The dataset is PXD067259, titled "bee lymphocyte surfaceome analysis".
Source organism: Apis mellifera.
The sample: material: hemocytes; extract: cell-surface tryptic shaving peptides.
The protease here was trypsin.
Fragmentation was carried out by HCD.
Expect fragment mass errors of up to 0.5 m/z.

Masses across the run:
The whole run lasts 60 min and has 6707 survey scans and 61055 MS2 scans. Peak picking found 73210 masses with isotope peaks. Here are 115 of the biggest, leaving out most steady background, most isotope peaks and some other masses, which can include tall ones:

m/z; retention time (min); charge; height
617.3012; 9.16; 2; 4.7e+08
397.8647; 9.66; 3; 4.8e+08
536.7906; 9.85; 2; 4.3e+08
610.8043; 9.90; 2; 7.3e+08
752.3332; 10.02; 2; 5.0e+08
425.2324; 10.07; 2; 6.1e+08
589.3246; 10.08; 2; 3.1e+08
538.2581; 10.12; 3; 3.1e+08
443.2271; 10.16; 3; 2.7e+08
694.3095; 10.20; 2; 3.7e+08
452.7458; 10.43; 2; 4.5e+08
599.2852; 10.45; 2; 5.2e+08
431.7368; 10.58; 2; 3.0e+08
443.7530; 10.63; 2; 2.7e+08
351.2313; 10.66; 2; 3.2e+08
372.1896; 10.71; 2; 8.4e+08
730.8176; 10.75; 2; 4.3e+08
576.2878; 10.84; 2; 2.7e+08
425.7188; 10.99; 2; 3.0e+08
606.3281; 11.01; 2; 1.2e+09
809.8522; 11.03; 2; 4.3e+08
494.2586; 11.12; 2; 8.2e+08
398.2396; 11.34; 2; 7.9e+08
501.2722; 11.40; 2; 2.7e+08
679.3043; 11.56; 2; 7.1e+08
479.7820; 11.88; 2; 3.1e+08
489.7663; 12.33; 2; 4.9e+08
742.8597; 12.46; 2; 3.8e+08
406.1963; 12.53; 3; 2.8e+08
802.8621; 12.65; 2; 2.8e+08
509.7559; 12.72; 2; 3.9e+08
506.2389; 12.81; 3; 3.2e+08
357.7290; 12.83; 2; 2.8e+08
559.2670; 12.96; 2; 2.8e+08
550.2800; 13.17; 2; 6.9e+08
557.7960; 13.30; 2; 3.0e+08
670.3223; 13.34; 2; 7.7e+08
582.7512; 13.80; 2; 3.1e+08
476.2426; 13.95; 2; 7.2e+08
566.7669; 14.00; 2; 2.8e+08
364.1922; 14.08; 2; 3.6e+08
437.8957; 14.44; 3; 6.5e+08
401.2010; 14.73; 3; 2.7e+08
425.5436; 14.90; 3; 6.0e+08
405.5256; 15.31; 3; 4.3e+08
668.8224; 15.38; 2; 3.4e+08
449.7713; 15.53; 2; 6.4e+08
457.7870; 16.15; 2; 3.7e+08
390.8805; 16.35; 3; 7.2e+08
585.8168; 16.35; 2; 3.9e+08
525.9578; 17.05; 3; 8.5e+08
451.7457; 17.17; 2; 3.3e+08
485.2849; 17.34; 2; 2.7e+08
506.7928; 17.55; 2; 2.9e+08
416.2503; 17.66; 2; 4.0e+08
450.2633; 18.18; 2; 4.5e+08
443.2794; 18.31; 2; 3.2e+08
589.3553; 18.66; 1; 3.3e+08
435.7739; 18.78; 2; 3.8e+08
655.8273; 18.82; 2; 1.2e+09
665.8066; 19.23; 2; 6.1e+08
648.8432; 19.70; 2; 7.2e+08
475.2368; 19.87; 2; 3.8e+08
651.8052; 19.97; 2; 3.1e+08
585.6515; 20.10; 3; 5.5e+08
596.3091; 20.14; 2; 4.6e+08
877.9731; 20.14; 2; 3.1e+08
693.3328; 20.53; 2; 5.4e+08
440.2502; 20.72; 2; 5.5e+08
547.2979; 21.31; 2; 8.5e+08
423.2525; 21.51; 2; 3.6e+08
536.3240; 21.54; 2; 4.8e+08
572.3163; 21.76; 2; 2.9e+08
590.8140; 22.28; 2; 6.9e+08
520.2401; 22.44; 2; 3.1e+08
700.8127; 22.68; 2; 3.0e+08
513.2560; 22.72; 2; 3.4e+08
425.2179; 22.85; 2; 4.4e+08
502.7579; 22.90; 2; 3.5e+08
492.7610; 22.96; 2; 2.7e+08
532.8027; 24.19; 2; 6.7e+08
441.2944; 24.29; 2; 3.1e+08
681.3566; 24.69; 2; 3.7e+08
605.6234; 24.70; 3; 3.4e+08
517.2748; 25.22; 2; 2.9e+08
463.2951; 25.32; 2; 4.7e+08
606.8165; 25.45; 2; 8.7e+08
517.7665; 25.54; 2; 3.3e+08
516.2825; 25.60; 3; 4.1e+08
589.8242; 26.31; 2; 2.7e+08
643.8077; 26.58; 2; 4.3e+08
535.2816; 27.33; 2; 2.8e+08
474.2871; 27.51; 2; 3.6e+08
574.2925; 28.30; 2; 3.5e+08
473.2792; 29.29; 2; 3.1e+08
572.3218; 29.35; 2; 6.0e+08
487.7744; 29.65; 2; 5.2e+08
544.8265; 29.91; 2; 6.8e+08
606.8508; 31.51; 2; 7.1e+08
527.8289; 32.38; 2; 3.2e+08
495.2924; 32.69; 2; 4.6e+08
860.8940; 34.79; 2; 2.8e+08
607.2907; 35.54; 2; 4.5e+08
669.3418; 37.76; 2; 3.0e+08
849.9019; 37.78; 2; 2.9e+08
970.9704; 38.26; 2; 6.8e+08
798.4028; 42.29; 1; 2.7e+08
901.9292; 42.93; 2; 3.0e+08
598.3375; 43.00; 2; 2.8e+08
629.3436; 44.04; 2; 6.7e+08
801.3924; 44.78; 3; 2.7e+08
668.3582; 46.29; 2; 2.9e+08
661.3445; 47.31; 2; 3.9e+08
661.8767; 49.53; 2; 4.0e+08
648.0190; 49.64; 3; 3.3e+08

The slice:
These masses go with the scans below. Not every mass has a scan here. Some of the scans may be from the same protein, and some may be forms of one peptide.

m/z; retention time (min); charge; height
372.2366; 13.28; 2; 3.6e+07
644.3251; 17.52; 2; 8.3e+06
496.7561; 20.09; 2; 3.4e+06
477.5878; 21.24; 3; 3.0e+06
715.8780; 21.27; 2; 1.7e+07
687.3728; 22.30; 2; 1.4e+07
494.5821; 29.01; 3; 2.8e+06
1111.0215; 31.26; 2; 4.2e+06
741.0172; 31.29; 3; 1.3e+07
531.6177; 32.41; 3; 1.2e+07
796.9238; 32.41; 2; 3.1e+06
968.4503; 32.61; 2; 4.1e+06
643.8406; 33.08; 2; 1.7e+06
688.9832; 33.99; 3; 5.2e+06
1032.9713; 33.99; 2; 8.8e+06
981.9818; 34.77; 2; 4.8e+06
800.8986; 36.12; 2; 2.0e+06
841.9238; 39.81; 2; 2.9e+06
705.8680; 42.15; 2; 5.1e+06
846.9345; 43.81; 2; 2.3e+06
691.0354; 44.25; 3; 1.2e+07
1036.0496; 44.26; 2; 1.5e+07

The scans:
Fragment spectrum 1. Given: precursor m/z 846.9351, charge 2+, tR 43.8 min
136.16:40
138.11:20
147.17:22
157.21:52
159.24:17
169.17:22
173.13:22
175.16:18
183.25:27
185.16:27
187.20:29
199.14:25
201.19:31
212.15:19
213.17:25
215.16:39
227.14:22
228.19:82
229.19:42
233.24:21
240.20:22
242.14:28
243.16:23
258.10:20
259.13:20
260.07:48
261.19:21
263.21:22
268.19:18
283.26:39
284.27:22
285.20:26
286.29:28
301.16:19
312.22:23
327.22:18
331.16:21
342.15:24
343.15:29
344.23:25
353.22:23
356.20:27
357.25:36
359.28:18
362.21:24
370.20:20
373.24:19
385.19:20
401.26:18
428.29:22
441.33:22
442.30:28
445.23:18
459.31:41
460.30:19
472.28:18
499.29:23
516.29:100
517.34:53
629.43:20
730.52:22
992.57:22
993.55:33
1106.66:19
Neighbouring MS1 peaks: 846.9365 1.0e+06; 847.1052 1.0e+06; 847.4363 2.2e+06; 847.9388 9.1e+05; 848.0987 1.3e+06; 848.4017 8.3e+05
Labelled peaks: y1 = 147.17, y3 = 362.21, y4 = 459.31, y5 = 516.29, y6 = 629.43, y7 = 730.52, y9 = 992.57, b2 = 157.21, b3 = 228.19, b4 = 359.28, y2-17 = 258.10, y4-18 = 441.33, y4-17 = 442.30, y5-17 = 499.29, a4 = 331.16
Putative peptide: VGAMQTIFDTIGPSQK (almost certain)
Source protein: Acyl-CoA:lysophosphatidylglycerol acyltransferase 1 isoform X1 (552688, A0A7M7SQN0)

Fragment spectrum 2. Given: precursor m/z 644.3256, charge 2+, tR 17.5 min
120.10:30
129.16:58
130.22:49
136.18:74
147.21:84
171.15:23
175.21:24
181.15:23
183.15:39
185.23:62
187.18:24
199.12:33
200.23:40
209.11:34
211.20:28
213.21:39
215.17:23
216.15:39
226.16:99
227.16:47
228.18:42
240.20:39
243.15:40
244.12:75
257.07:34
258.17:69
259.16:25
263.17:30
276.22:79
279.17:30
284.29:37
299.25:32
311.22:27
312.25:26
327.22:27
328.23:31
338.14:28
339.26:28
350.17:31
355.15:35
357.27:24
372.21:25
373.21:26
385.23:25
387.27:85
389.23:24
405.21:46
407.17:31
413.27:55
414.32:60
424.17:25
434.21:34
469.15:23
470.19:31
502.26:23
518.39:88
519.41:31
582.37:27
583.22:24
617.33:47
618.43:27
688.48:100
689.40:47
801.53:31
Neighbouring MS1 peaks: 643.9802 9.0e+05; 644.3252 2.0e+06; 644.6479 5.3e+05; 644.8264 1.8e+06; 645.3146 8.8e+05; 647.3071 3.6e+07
Labelled peaks: y1 = 147.21, y2 = 276.22, y3 = 405.21, y4 = 518.39, y5 = 617.33, y6 = 688.48, y7 = 801.53, b2 = 244.12, b3 = 373.21, y1-18 = 129.16, b2-18 = 226.16, b3-18 = 355.15, b4-18 = 469.15, b4-17 = 470.19, b5-18 = 582.37, a2 = 216.15, y4+i = 519.41, y6+i = 689.40
Putative peptide: ENENIAVIEEK (almost certain)
Source protein: NADH dehydrogenase [ubiquinone] 1 alpha subcomplex subunit 5 (LOC413014, A0A7M7R6E2)

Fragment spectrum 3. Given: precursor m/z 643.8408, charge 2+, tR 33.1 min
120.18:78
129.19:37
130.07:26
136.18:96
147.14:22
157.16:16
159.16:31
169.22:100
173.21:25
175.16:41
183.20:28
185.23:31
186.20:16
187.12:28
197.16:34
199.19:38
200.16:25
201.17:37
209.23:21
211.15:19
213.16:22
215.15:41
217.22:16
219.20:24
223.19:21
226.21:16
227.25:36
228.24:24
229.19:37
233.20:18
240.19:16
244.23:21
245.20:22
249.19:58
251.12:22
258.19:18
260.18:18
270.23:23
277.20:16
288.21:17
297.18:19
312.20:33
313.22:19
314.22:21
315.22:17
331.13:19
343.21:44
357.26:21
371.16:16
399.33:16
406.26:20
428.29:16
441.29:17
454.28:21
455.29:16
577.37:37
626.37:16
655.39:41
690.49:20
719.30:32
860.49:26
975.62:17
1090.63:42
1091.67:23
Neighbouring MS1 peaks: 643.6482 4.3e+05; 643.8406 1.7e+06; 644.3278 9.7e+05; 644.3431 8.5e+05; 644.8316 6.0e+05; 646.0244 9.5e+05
Labelled peaks: no ion series assigned
Putative peptide: no peptide assigned

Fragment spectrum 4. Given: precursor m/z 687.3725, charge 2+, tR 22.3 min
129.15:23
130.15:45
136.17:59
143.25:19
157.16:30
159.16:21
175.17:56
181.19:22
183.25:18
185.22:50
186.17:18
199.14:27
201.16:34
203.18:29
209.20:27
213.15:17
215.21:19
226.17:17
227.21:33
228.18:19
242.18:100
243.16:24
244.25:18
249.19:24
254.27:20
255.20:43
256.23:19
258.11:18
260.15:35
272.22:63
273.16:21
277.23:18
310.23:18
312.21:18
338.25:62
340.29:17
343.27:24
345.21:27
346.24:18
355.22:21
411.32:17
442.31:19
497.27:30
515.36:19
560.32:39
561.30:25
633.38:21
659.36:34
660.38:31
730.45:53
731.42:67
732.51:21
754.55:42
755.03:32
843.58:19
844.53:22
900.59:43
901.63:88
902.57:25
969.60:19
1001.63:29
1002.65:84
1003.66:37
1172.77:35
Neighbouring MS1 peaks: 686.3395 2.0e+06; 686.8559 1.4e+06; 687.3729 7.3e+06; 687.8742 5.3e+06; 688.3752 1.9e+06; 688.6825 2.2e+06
Labelled peaks: y2 = 272.22, y5 = 560.32, y6 = 659.36, y7 = 730.45, y8 = 843.58, y9 = 900.59, y10 = 1001.63, b2 = 203.18, b3 = 260.15, b10 = 901.63, y1-18 = 157.16, y2-18 = 254.27, y2-17 = 255.20, b2-18 = 185.22, b3-18 = 242.18, b4-18 = 355.22, a4 = 345.21, y1 or a2 = 175.17, b10+i = 902.57
Putative peptide: TTGLTGLAVSSNPR (almost certain)
Source protein: NADH dehydrogenase [ubiquinone] 1 alpha subcomplex subunit 5 (LOC413014, A0A7M7R6E2)

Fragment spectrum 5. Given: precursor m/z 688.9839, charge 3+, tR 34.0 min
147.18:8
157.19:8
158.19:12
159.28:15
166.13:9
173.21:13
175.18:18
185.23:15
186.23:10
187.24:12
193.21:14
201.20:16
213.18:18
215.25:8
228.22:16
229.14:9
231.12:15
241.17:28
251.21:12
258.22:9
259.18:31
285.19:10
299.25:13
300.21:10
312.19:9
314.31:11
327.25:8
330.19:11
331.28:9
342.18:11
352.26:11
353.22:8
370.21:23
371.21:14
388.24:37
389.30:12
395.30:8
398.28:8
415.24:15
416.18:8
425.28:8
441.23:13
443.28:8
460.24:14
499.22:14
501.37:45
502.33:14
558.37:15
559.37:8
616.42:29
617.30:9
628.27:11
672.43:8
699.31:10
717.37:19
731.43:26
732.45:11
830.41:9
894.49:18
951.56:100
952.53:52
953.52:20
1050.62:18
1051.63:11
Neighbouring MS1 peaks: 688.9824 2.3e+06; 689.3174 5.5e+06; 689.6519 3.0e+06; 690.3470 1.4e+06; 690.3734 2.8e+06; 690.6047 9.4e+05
Labelled peaks: y1 = 175.18, y3 = 331.28, y5 = 501.37, y5(2+) = 251.21, y6 = 616.42, y7 = 731.43, y8 = 894.49, y9 = 951.56, y10 = 1050.62, b2 = 259.18, b6 = 717.37, b7 = 830.41, y1-18 = 157.19, y1-17 = 158.19, b2-18 = 241.17, b5-18 = 628.27, b6-18 = 699.31, a2 = 231.12, b3-18 or y4-18 = 370.21, b3 or y4 = 388.24, b4-18 or b9-18(2+) = 499.22, y5+i = 502.33, y6+i = 617.30, y7+i = 732.45, y9+i = 952.53, y10+i = 1051.63
Putative peptide: EEEEEALNAVGYDDIGGVR (almost certain)
Source protein: vesicle-fusing ATPase (409377, A0A7M7GVC8)

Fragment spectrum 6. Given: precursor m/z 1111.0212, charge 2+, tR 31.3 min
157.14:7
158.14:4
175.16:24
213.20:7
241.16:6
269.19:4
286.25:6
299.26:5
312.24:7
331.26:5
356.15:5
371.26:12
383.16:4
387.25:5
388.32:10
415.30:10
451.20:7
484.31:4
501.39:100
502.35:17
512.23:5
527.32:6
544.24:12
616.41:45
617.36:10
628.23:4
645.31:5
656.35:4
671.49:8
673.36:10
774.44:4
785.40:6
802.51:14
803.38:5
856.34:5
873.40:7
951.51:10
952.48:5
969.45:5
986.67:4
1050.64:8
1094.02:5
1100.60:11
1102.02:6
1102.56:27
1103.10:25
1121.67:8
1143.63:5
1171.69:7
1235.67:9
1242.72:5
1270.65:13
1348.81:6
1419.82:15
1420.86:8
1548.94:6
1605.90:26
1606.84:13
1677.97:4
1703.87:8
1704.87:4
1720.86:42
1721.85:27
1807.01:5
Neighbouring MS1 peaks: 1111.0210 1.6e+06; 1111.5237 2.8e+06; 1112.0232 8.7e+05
Against scan 5, this peptide measures about 156.10 Da heavier. The peaks in common include that scan's y1, y3, y5, y6, y9 and y10. Shifted by that mass: scan 5's b2 to 415.30 (b3 here), b6 to 873.40 (b7 here), b7 to 986.67 (b8 here).
Labelled peaks: y1 = 175.16, y3 = 331.26, y4 = 388.32, y5 = 501.39, y6 = 616.41, y9 = 951.51, y10 = 1050.64, y11 = 1121.67, y12 = 1235.67, y13 = 1348.81, y14 = 1419.82, y15 = 1548.94, y16 = 1677.97, y17 = 1807.01, b2 = 286.25, b3 = 415.30, b4 = 544.24, b5 = 673.36, b6 = 802.51, b7 = 873.40, b8 = 986.67, b9 = 1100.60, b10 = 1171.69, b11 = 1270.65, b14 = 1605.90, b15 = 1720.86, y1-18 = 157.14, y4-17 = 371.26, y5-17 = 484.31, b2-17 = 269.19, b4-17 = 527.32, b5-17 = 656.35, b6-17 = 785.40, b7-17 = 856.34, b8-17 = 969.45, b15-17 = 1703.87, a3 = 387.25, a5 = 645.31, a6 = 774.44, a10 = 1143.63, a11 = 1242.72, p-18(2+) = 1102.02, y5+i = 502.35, y6+i = 617.36, b6+i = 803.38, y9+i = 952.48, y14+i = 1420.86, b14+i = 1606.84, b15-17+i = 1704.87, b15+i = 1721.85
Putative peptide: REEEEEALNAVGYDDIGGVR (almost certain)
Source protein: vesicle-fusing ATPase (409377, A0A7M7GVC8)

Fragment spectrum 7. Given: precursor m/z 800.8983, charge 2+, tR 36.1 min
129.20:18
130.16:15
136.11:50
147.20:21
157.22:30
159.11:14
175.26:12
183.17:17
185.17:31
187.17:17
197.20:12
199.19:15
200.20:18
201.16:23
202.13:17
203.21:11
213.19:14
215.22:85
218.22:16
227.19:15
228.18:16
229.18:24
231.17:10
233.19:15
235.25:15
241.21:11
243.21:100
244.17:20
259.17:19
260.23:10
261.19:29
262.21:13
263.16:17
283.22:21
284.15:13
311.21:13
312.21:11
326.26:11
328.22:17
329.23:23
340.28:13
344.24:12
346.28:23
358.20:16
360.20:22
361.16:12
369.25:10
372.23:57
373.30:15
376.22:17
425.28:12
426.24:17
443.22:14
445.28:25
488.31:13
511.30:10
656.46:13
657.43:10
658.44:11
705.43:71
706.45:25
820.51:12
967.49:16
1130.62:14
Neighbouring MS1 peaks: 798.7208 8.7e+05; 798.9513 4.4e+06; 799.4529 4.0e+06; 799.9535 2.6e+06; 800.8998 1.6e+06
Labelled peaks: y1 = 147.20, y2 = 218.22, y3 = 346.28, y4 = 445.28, y6 = 705.43, y7 = 820.51, y8 = 967.49, y9 = 1130.62, b2 = 243.21, b3 = 372.23, y1-18 = 129.20, y2-18 = 200.20, y2-17 = 201.16, y3-18 = 328.22, y3-17 = 329.23, a2 = 215.22, a3 = 344.24, a4 = 443.22, imm Y = 136.11, b3+i = 373.30, y6+i = 706.45
Putative peptide: LEEVYFDPYVQAK (almost certain)
Source protein: 39S ribosomal protein L33, mitochondrial isoform X2 (726779, A0A7M7H332)

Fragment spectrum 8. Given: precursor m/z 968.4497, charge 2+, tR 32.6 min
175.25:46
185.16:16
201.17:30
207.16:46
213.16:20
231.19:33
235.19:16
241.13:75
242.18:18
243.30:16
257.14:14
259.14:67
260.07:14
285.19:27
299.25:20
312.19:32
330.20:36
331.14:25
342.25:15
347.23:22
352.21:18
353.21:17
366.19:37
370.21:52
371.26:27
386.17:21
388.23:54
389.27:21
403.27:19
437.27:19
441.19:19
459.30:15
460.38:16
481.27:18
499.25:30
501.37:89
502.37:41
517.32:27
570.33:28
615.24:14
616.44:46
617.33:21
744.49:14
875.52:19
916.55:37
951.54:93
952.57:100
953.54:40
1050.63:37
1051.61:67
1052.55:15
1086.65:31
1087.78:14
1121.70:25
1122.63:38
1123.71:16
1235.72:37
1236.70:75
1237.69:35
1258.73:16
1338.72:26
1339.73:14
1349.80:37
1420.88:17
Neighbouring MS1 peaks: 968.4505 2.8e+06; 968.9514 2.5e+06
Relative to scan 5, this peptide measures about 129.05 Da lighter. The peaks in common include scan 5's b2, y1, y5, y6, y9 and y10.
Labelled peaks: y1 = 175.25, y5 = 501.37, y6 = 616.44, y9 = 951.54, y10 = 1050.63, y11 = 1121.70, y12 = 1235.72, b2 = 259.14, b4 = 517.32, b2-18 = 241.13, b4-18 = 499.25, b5-18 = 570.33, a2 = 231.19, b3-18 or y4-18 = 370.21, b3 or y4 = 388.23, y6+i = 617.33
Putative peptide: EEEEALNAVGYDDIGGVR (almost certain)
Source protein: vesicle-fusing ATPase (409377, A0A7M7GVC8)

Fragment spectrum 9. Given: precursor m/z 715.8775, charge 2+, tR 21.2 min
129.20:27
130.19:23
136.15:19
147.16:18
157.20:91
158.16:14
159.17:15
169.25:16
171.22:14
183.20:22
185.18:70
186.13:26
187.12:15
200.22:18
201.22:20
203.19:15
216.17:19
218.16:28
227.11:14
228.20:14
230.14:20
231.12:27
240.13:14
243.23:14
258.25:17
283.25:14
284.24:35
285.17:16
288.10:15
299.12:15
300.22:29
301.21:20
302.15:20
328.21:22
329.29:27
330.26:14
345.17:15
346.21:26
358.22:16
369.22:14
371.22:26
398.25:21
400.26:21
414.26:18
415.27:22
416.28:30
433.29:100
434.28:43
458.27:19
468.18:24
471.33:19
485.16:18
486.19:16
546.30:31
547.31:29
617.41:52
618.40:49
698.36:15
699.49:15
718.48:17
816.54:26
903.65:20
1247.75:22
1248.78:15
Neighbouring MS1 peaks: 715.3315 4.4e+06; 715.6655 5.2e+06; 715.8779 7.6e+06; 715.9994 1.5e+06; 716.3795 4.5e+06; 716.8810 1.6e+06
Labelled peaks: y1 = 147.16, y2 = 218.16, y3 = 346.21, y4 = 433.29, y5 = 546.30, y6 = 617.41, b2 = 185.18, b3 = 300.22, b4 = 415.27, y1-18 = 129.20, y2-18 = 200.22, y3-18 = 328.21, y4-17 = 416.28, b7-17 = 698.36, a2 = 157.20
Putative peptide: IADDNSVVALSQAK (almost certain)
Source protein: vesicle-fusing ATPase (409377, A0A7M7GVC8)

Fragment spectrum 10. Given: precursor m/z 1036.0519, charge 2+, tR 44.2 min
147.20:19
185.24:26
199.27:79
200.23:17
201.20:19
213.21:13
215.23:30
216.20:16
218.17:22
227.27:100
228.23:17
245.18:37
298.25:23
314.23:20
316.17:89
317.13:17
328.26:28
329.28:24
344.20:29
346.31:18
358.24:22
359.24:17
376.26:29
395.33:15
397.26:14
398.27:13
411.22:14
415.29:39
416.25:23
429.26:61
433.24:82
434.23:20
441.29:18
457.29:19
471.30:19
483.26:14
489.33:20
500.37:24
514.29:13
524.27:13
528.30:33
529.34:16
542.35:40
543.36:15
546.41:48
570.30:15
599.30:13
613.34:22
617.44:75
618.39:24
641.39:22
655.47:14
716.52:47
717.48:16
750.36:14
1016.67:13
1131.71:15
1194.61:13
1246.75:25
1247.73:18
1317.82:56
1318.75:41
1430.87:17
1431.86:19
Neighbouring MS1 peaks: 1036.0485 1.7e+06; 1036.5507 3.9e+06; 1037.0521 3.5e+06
Compared with scan 9, this peptide measures about 640.35 Da heavier. The peaks in common include scan 9's y1, y2, y3, y4, y5 and y6.
Labelled peaks: y1 = 147.20, y2 = 218.17, y3 = 346.31, y4 = 433.24, y5 = 546.41, y6 = 617.44, y7 = 716.52, y10 = 1016.67, y11 = 1131.71, y12 = 1246.75, y13 = 1317.82, y14 = 1430.87, b2 = 227.27, b4 = 441.29, b5 = 570.30, b6 = 641.39, y2-17 = 201.20, y3-18 = 328.26, y4-18 = 415.29, a2 = 199.27, a3 = 298.25, a5 = 542.35, a6 = 613.34, y4+i = 434.23, y6+i = 618.39, y7+i = 717.48, y12+i = 1247.73, y13+i = 1318.75
Putative peptide: LLVDEAIADDNSVVALSQAK (almost certain)
Source protein: vesicle-fusing ATPase (409377, A0A7M7GVC8)

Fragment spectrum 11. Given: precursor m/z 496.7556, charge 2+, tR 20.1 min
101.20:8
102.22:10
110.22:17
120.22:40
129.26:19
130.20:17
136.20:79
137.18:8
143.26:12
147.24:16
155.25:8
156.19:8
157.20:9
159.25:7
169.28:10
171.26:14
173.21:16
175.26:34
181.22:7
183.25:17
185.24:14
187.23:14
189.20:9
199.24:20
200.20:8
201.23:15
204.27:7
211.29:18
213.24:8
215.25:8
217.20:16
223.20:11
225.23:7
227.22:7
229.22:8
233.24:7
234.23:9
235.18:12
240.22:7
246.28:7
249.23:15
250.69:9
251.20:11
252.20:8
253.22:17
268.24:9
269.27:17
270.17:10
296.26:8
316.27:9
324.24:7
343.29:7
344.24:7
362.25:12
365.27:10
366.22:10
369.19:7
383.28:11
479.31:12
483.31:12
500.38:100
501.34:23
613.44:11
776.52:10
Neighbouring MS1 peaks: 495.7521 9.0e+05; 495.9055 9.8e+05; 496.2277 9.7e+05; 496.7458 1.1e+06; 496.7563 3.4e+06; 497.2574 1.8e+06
Labelled peaks: y1 = 175.26, y4 = 500.38, y4(2+) = 250.69, y5 = 613.44, y6 = 776.52, b2 = 217.20, y1-18 = 157.20, y4-17 = 483.31, b2-18 = 199.24, b3-18 = 362.25, a1 = 102.22, a2 = 189.20, imm Y = 136.20, y4+i = 501.34
Putative peptide: ESYIPLDR (highly likely)
Source protein: Acyl-CoA:lysophosphatidylglycerol acyltransferase 1 isoform X1 (552688, A0A7M7SQN0)

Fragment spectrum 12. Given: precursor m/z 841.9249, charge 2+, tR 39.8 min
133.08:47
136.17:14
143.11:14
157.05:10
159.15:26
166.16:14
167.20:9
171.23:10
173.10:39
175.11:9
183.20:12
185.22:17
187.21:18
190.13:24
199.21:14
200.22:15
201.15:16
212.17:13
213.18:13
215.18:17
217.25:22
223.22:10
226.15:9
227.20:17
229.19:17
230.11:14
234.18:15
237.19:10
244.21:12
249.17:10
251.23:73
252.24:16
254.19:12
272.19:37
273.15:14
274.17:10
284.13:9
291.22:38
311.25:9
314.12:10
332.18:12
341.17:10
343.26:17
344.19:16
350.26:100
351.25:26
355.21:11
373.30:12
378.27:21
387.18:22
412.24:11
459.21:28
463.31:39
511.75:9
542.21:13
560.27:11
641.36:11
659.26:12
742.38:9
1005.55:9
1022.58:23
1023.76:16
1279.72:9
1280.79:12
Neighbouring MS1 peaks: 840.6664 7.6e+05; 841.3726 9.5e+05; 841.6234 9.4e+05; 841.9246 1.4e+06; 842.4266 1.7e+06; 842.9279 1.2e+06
Labelled peaks: y1 = 133.08, y2 = 190.13, y3 = 291.22, b2 = 251.23, b3 = 350.26, b4 = 463.31, b5 = 560.27, b9 = 1022.58, b12 = 1279.72, y2-17 = 173.10, b3-18 = 332.18, a2 = 223.22, b3+i = 351.25, b9+i = 1023.76
Putative peptide: IHVLPMDDTVTGLTGN (almost certain)
Source protein: vesicle-fusing ATPase (409377, A0A7M7GVC8)

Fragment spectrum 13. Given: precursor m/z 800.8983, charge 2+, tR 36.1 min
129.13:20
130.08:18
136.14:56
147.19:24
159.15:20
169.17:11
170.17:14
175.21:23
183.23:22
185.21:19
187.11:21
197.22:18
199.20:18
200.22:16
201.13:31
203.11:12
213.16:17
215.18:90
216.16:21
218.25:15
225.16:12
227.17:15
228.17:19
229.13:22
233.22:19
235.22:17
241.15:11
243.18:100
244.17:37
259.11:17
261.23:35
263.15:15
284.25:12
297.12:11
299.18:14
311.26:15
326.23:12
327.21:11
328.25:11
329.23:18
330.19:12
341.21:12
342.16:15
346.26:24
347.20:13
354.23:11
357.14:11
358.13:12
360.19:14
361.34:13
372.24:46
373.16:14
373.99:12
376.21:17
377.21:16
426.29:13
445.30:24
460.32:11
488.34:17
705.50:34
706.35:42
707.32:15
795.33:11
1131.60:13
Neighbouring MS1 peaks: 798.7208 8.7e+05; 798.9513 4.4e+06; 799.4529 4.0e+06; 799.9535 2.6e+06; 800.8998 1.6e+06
The same precursor as scan 7 and at about the same time. The peaks in common include scan 7's b2, b3, y1, y2, y3, y4 and y6.
Labelled peaks: y1 = 147.19, y2 = 218.25, y3 = 346.26, y4 = 445.30, y6 = 705.50, b2 = 243.18, b3 = 372.24, y1-18 = 129.13, y2-17 = 201.13, y3-18 = 328.25, y3-17 = 329.23, b2-18 = 225.16, b3-18 = 354.23, a2 = 215.18, imm Y = 136.14, b3+i = 373.16
Putative peptide: LEEVYFDPYVQAK (almost certain)
Source protein: 39S ribosomal protein L33, mitochondrial isoform X2 (726779, A0A7M7H332)

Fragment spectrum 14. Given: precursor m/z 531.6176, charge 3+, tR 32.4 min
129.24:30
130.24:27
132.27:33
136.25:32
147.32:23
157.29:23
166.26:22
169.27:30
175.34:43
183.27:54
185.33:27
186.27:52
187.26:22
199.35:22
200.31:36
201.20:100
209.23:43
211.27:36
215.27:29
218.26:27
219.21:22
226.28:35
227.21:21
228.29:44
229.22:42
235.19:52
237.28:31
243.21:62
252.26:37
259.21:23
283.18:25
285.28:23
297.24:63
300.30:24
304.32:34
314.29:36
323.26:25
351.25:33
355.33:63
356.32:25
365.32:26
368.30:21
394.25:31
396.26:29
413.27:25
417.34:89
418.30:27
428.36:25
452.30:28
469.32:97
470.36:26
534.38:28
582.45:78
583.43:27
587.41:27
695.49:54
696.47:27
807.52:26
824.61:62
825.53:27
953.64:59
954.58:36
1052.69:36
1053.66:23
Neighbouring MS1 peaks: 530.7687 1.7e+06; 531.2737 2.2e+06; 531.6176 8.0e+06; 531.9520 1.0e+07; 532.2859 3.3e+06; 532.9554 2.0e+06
Labelled peaks: y1 = 147.32, y2 = 218.26, y3 = 355.33, y4 = 469.32, y4(2+) = 235.19, y5 = 582.45, y6 = 695.49, y7 = 824.61, y8 = 953.64, y9 = 1052.69, b2 = 228.29, y1-18 = 129.24, y4-17 = 452.30, y7-17 = 807.52, b4-17 = 396.26, a2 or y2-18 = 200.31, y4+i = 470.36, y5+i = 583.43, y6+i = 696.47, y7+i = 825.53, y8+i = 954.58, y9+i = 1053.66
Putative peptide: INQGQVEELINHAK (almost certain)
Source protein: NADH dehydrogenase [ubiquinone] 1 alpha subcomplex subunit 5 (LOC413014, A0A7M7R6E2)

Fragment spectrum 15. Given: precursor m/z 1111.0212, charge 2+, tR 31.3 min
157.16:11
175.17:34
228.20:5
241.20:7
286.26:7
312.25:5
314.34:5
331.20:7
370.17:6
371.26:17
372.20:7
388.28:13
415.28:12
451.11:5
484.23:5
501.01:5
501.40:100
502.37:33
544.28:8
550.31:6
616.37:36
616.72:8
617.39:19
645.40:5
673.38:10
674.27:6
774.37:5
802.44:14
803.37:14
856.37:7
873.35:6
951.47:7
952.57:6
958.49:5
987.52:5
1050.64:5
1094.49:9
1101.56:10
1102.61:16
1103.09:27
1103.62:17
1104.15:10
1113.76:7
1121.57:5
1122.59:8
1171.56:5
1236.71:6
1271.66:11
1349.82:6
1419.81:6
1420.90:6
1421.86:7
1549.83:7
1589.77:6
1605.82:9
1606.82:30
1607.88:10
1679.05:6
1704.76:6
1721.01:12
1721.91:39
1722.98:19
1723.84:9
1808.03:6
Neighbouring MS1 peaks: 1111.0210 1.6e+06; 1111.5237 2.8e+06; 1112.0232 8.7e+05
The same precursor as scan 6 and at about the same time. Recurring here: that scan's y3, y4, y5, y6, y9, y10, y11 and y14.
Labelled peaks: y1 = 175.17, y3 = 331.20, y4 = 388.28, y5 = 501.40, y6 = 616.37, y9 = 951.47, y10 = 1050.64, y11 = 1121.57, y14 = 1419.81, b2 = 286.26, b3 = 415.28, b4 = 544.28, b5 = 673.38, b6 = 802.44, b7 = 873.35, b10 = 1171.56, b14 = 1605.82, b15 = 1721.01, y1-18 = 157.16, y3-17 = 314.34, y4-17 = 371.26, y11-18 = 1103.62, b7-17 = 856.37, a5 = 645.40, a6 = 774.37, a8 = 958.49, y5+i = 502.37, y14+i = 1420.90
Putative peptide: REEEEEALNAVGYDDIGGVR (almost certain)
Source protein: vesicle-fusing ATPase (409377, A0A7M7GVC8)

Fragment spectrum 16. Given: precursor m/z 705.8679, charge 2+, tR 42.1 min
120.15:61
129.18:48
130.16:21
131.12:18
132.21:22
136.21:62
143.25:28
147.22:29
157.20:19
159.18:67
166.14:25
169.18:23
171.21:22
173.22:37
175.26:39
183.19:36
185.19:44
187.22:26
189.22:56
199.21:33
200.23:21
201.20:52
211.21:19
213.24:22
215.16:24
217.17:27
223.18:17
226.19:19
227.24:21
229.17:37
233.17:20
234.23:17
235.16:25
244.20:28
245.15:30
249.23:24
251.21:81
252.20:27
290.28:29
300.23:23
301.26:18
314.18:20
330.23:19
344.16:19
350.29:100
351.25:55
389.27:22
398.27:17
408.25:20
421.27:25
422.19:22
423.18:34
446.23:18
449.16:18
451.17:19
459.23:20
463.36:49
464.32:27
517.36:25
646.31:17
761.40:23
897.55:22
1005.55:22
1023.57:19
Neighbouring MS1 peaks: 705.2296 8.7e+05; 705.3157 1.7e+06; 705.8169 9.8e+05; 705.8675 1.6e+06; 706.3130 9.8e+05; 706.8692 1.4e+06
Compared with scan 12, this peptide measures about 272.11 Da lighter. The peaks in common include that scan's b2, b3 and b4.
Labelled peaks: y1 = 132.21, y2 = 189.22, y3 = 290.28, y4 = 389.27, b2 = 251.21, b3 = 350.29, b4 = 463.36, y2-18 = 171.21, b2-18 = 233.17, a2 = 223.18
Putative peptide: IHVLPMDDTVTGL (almost certain)
Source protein: vesicle-fusing ATPase (409377, A0A7M7GVC8)

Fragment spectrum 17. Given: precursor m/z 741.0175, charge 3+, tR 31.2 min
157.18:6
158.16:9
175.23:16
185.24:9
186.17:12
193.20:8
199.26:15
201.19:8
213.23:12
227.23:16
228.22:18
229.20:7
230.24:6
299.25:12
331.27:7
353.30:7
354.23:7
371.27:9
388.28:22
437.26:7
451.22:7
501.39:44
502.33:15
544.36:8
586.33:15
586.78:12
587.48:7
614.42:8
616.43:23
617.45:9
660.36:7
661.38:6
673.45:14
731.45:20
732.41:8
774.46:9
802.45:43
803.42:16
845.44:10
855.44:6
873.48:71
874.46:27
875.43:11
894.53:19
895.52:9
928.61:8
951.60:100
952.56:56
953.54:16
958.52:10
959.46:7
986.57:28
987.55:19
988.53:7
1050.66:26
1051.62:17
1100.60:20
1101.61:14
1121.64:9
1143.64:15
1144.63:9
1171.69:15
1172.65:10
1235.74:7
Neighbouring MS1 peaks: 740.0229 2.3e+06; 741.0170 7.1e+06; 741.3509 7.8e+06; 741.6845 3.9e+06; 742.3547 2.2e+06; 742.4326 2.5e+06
The same neutral mass as scan 6, at another charge and at about the same time. Recurring here: that scan's y3, y4, y5, y6, y9, y10, y11 and y12.
Labelled peaks: y1 = 175.23, y3 = 331.27, y4 = 388.28, y5 = 501.39, y6 = 616.43, y7 = 731.45, y8 = 894.53, y9 = 951.60, y10 = 1050.66, y11 = 1121.64, y12 = 1235.74, b4 = 544.36, b5 = 673.45, b6 = 802.45, b7 = 873.48, b7(2+) = 437.26, b8 = 986.57, b9 = 1100.60, b10 = 1171.69, b10(2+) = 586.33, y1-18 = 157.18, y1-17 = 158.16, y4-17 = 371.27, b7-18 = 855.44, a6 = 774.46, a7 = 845.44, a8 = 958.52, y5+i = 502.33, y6+i = 617.45, y7+i = 732.41, b7+i = 874.46, y8+i = 895.52, y9+i = 952.56, b8+i = 987.55, y10+i = 1051.62, b9+i = 1101.61, b10+i = 1172.65
Putative peptide: REEEEEALNAVGYDDIGGVR (almost certain)
Source protein: vesicle-fusing ATPase (409377, A0A7M7GVC8)

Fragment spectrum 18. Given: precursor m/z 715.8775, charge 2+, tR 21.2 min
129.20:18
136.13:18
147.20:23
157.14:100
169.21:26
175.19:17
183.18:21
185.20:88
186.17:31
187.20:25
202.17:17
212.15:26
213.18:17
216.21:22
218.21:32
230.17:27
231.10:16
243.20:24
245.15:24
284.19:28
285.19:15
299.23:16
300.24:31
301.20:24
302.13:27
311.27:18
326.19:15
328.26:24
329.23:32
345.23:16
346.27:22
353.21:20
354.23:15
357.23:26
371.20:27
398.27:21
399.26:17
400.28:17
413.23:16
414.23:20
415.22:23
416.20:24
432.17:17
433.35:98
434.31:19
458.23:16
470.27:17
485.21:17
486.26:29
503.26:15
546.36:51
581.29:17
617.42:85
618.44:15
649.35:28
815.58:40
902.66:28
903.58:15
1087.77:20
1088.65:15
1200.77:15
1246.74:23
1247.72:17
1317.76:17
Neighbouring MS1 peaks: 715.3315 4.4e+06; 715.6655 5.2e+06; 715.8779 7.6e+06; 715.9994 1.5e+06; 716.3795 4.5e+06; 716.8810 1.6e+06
Same precursor as scan 9 and at about the same time. Recurring here: scan 9's b3, b4, y1, y2, y3, y4, y5 and y6.
Labelled peaks: y1 = 147.20, y2 = 218.21, y3 = 346.27, y4 = 433.35, y5 = 546.36, y6 = 617.42, y8 = 815.58, y9 = 902.66, y12 = 1246.74, y13 = 1317.76, b2 = 185.20, b3 = 300.24, b4 = 415.22, y1-18 = 129.20, y3-18 = 328.26, y3-17 = 329.23, a2 = 157.14, y4+i = 434.31, y6+i = 618.44, y9+i = 903.58, y12+i = 1247.72
Putative peptide: IADDNSVVALSQAK (almost certain)
Source protein: vesicle-fusing ATPase (409377, A0A7M7GVC8)

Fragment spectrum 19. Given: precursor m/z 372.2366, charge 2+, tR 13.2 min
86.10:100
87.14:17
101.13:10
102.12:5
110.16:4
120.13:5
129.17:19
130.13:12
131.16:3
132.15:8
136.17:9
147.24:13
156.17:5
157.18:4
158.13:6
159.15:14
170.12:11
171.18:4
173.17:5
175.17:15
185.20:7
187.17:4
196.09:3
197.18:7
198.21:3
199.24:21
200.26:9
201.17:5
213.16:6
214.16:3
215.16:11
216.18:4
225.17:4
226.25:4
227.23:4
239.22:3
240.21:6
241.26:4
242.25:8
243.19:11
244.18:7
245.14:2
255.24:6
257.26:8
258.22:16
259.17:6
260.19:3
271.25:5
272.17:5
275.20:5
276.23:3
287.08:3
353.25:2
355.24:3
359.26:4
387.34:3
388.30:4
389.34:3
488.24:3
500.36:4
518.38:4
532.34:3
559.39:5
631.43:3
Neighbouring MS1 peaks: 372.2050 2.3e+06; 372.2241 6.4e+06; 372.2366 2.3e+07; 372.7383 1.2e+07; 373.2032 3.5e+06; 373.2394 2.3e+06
Labelled peaks: no ion series assigned
Putative peptide: no reliable match

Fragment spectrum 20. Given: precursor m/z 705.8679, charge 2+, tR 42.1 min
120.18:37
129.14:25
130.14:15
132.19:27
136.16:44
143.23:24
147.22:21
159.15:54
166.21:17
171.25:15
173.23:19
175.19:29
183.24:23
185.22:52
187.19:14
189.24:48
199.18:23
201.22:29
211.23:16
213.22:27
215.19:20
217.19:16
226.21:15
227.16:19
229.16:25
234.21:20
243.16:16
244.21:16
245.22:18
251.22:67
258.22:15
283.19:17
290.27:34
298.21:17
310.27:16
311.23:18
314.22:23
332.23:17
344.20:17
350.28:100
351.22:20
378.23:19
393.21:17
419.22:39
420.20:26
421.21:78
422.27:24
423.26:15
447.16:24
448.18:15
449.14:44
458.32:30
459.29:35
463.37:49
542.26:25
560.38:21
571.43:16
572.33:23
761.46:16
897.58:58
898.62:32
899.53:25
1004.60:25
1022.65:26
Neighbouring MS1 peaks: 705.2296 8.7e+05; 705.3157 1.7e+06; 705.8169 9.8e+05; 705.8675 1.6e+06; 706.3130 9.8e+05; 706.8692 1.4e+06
Same precursor as scan 16 and at about the same time. The peaks in common include that scan's b2, b3, b4, y1, y2 and y3.
Labelled peaks: y1 = 132.19, y2 = 189.24, y3 = 290.27, b2 = 251.22, b3 = 350.28, b4 = 463.37, b5 = 560.38, b9 = 1022.65, y2-18 = 171.25, b3-18 = 332.23, b9-18 = 1004.60, b3+i = 351.22
Putative peptide: IHVLPMDDTVTGL (almost certain)
Source protein: vesicle-fusing ATPase (409377, A0A7M7GVC8)

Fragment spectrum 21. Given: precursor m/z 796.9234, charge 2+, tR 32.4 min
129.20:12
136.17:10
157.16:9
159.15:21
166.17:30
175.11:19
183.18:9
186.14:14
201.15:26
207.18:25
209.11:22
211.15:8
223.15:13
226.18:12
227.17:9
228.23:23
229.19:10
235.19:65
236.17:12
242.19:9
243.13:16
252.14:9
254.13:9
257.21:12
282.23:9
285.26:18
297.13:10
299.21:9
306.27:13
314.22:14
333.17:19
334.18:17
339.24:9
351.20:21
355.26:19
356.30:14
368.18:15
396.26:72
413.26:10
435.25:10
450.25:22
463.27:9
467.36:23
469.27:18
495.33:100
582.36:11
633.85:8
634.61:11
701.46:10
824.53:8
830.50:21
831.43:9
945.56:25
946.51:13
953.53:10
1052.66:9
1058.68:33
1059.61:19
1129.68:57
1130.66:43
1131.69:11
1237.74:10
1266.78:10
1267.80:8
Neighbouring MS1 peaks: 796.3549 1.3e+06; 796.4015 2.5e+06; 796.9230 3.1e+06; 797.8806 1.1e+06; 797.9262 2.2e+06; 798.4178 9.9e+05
Same neutral mass as scan 14, at another charge and at about the same time. The peaks in common include scan 14's b2, y3, y4, y5, y7, y8 and y9.
Labelled peaks: y3 = 355.26, y4 = 469.27, y5 = 582.36, y7 = 824.53, y8 = 953.53, y9 = 1052.66, y11 = 1237.74, b2 = 228.23, b4 = 413.26, y1-18 = 129.20, y2-17 = 201.15, b2-17 = 211.15, b3-17 = 339.24, b4-17 = 396.26
Putative peptide: INQGQVEELINHAK (almost certain)
Source protein: NADH dehydrogenase [ubiquinone] 1 alpha subcomplex subunit 5 (LOC413014, A0A7M7R6E2)

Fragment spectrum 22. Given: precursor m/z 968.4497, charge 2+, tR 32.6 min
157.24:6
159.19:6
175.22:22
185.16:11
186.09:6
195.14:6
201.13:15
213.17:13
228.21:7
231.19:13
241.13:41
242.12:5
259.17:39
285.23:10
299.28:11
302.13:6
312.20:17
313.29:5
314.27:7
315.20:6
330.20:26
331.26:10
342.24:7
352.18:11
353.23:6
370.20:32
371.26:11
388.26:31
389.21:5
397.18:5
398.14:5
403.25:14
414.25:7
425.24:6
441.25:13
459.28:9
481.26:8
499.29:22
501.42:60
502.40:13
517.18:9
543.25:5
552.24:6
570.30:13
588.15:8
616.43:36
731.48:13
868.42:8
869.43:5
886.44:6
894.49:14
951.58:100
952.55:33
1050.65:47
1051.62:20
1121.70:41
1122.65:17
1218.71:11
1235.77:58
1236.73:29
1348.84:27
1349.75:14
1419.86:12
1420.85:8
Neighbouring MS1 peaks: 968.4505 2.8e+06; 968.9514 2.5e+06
Same precursor as scan 8 and at about the same time. The peaks in common include that scan's b4, y1, y5, y6, y9, y10, y11 and y12.
Labelled peaks: y1 = 175.22, y5 = 501.42, y6 = 616.43, y7 = 731.48, y8 = 894.49, y9 = 951.58, y10 = 1050.65, y11 = 1121.70, y12 = 1235.77, y13 = 1348.84, y14 = 1419.86, b2 = 259.17, b4 = 517.18, b8 = 886.44, y1-18 = 157.24, y3-17 = 314.27, y12-17 = 1218.71, b2-18 = 241.13, b3-18 = 370.20, b4-18 = 499.29, b5-18 = 570.30, b8-18 = 868.42, a2 = 231.19, b3 or y4 = 388.26, b3-18+i = 371.26, y5+i = 502.40, y9+i = 952.55, y10+i = 1051.62, y11+i = 1122.65, y12+i = 1236.73, y13+i = 1349.75, y14+i = 1420.85
Putative peptide: EEEEALNAVGYDDIGGVR (almost certain)
Source protein: vesicle-fusing ATPase (409377, A0A7M7GVC8)

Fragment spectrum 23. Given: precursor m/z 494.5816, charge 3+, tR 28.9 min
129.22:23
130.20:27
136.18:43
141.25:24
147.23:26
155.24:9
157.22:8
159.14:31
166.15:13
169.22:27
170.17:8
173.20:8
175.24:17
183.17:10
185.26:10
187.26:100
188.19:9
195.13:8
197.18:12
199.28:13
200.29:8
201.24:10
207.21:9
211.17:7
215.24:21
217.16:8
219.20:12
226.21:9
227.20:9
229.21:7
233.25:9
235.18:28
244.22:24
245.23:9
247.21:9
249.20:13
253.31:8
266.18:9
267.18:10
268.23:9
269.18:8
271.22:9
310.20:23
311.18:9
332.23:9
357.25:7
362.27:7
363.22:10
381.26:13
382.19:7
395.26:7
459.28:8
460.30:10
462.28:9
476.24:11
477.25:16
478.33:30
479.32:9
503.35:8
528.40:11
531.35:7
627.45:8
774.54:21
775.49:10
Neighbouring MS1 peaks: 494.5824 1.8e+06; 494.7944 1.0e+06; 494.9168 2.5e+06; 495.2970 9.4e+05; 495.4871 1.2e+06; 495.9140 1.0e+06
Labelled peaks: y1 = 147.23, y2 = 310.20, y3 = 381.26, y4 = 478.33, y7(2+) = 476.24, b2 = 169.22, b3 = 266.18, b5 = 531.35, y3-18 = 363.22, y4-18 = 460.30, imm Y = 136.18, imm W = 159.14, y4+i = 479.32
Putative peptide: APPHQWTWPAYK (almost certain)
Source protein: NADH dehydrogenase [ubiquinone] 1 alpha subcomplex subunit 5 (LOC413014, A0A7M7R6E2)

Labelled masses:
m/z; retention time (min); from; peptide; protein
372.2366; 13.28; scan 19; unknown; -
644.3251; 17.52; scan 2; ENENIAVIEEK; NADH dehydrogenase [ubiquinone] 1 alpha subcomplex subunit 5 (A0A7M7R6E2)
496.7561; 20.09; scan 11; ESYIPLDR; Acyl-CoA:lysophosphatidylglycerol acyltransferase 1 isoform X1 (A0A7M7SQN0)
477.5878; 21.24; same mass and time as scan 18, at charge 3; IADDNSVVALSQAK; vesicle-fusing ATPase (A0A7M7GVC8)
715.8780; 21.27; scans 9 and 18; IADDNSVVALSQAK; vesicle-fusing ATPase (A0A7M7GVC8)
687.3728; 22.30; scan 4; TTGLTGLAVSSNPR; NADH dehydrogenase [ubiquinone] 1 alpha subcomplex subunit 5 (A0A7M7R6E2)
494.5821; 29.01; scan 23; APPHQWTWPAYK; NADH dehydrogenase [ubiquinone] 1 alpha subcomplex subunit 5 (A0A7M7R6E2)
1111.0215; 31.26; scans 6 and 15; REEEEEALNAVGYDDIGGVR; vesicle-fusing ATPase (A0A7M7GVC8)
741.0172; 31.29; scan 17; REEEEEALNAVGYDDIGGVR; vesicle-fusing ATPase (A0A7M7GVC8)
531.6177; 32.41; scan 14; INQGQVEELINHAK; NADH dehydrogenase [ubiquinone] 1 alpha subcomplex subunit 5 (A0A7M7R6E2)
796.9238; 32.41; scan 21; INQGQVEELINHAK; NADH dehydrogenase [ubiquinone] 1 alpha subcomplex subunit 5 (A0A7M7R6E2)
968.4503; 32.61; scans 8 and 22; EEEEALNAVGYDDIGGVR; vesicle-fusing ATPase (A0A7M7GVC8)
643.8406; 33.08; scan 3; unknown; -
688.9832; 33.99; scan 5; EEEEEALNAVGYDDIGGVR; vesicle-fusing ATPase (A0A7M7GVC8)
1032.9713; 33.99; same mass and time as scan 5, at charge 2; EEEEEALNAVGYDDIGGVR; vesicle-fusing ATPase (A0A7M7GVC8)
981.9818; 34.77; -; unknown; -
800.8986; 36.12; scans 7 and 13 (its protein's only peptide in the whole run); LEEVYFDPYVQAK; 39S ribosomal protein L33, mitochondrial isoform X2 (A0A7M7H332) (rests on one peptide)
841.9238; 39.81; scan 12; IHVLPMDDTVTGLTGN; vesicle-fusing ATPase (A0A7M7GVC8)
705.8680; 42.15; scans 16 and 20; IHVLPMDDTVTGL; vesicle-fusing ATPase (A0A7M7GVC8)
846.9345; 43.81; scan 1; VGAMQTIFDTIGPSQK; Acyl-CoA:lysophosphatidylglycerol acyltransferase 1 isoform X1 (A0A7M7SQN0)
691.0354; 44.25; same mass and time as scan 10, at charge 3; LLVDEAIADDNSVVALSQAK; vesicle-fusing ATPase (A0A7M7GVC8)
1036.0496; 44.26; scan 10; LLVDEAIADDNSVVALSQAK; vesicle-fusing ATPase (A0A7M7GVC8)

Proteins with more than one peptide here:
- Scans 1 and 11: 2 peptides of Acyl-CoA:lysophosphatidylglycerol acyltransferase 1 isoform X1 (552688, A0A7M7SQN0). These scans cover residues 174-181 and 220-235 of its 376 residues.
- Scans 2, 4, 14, 21 and 23: 4 peptides of NADH dehydrogenase [ubiquinone] 1 alpha subcomplex subunit 5 (LOC413014, A0A7M7R6E2). These scans cover residues 8-21, 61-85 and 107-118 of its 118 residues.
- Scans 5, 6, 8, 9, 10, 12, 15, 16, 17, 18, 20 and 22: 7 peptides of vesicle-fusing ATPase (409377, A0A7M7GVC8). These scans cover residues 23-42, 111-126 and 188-207 of its 800 residues.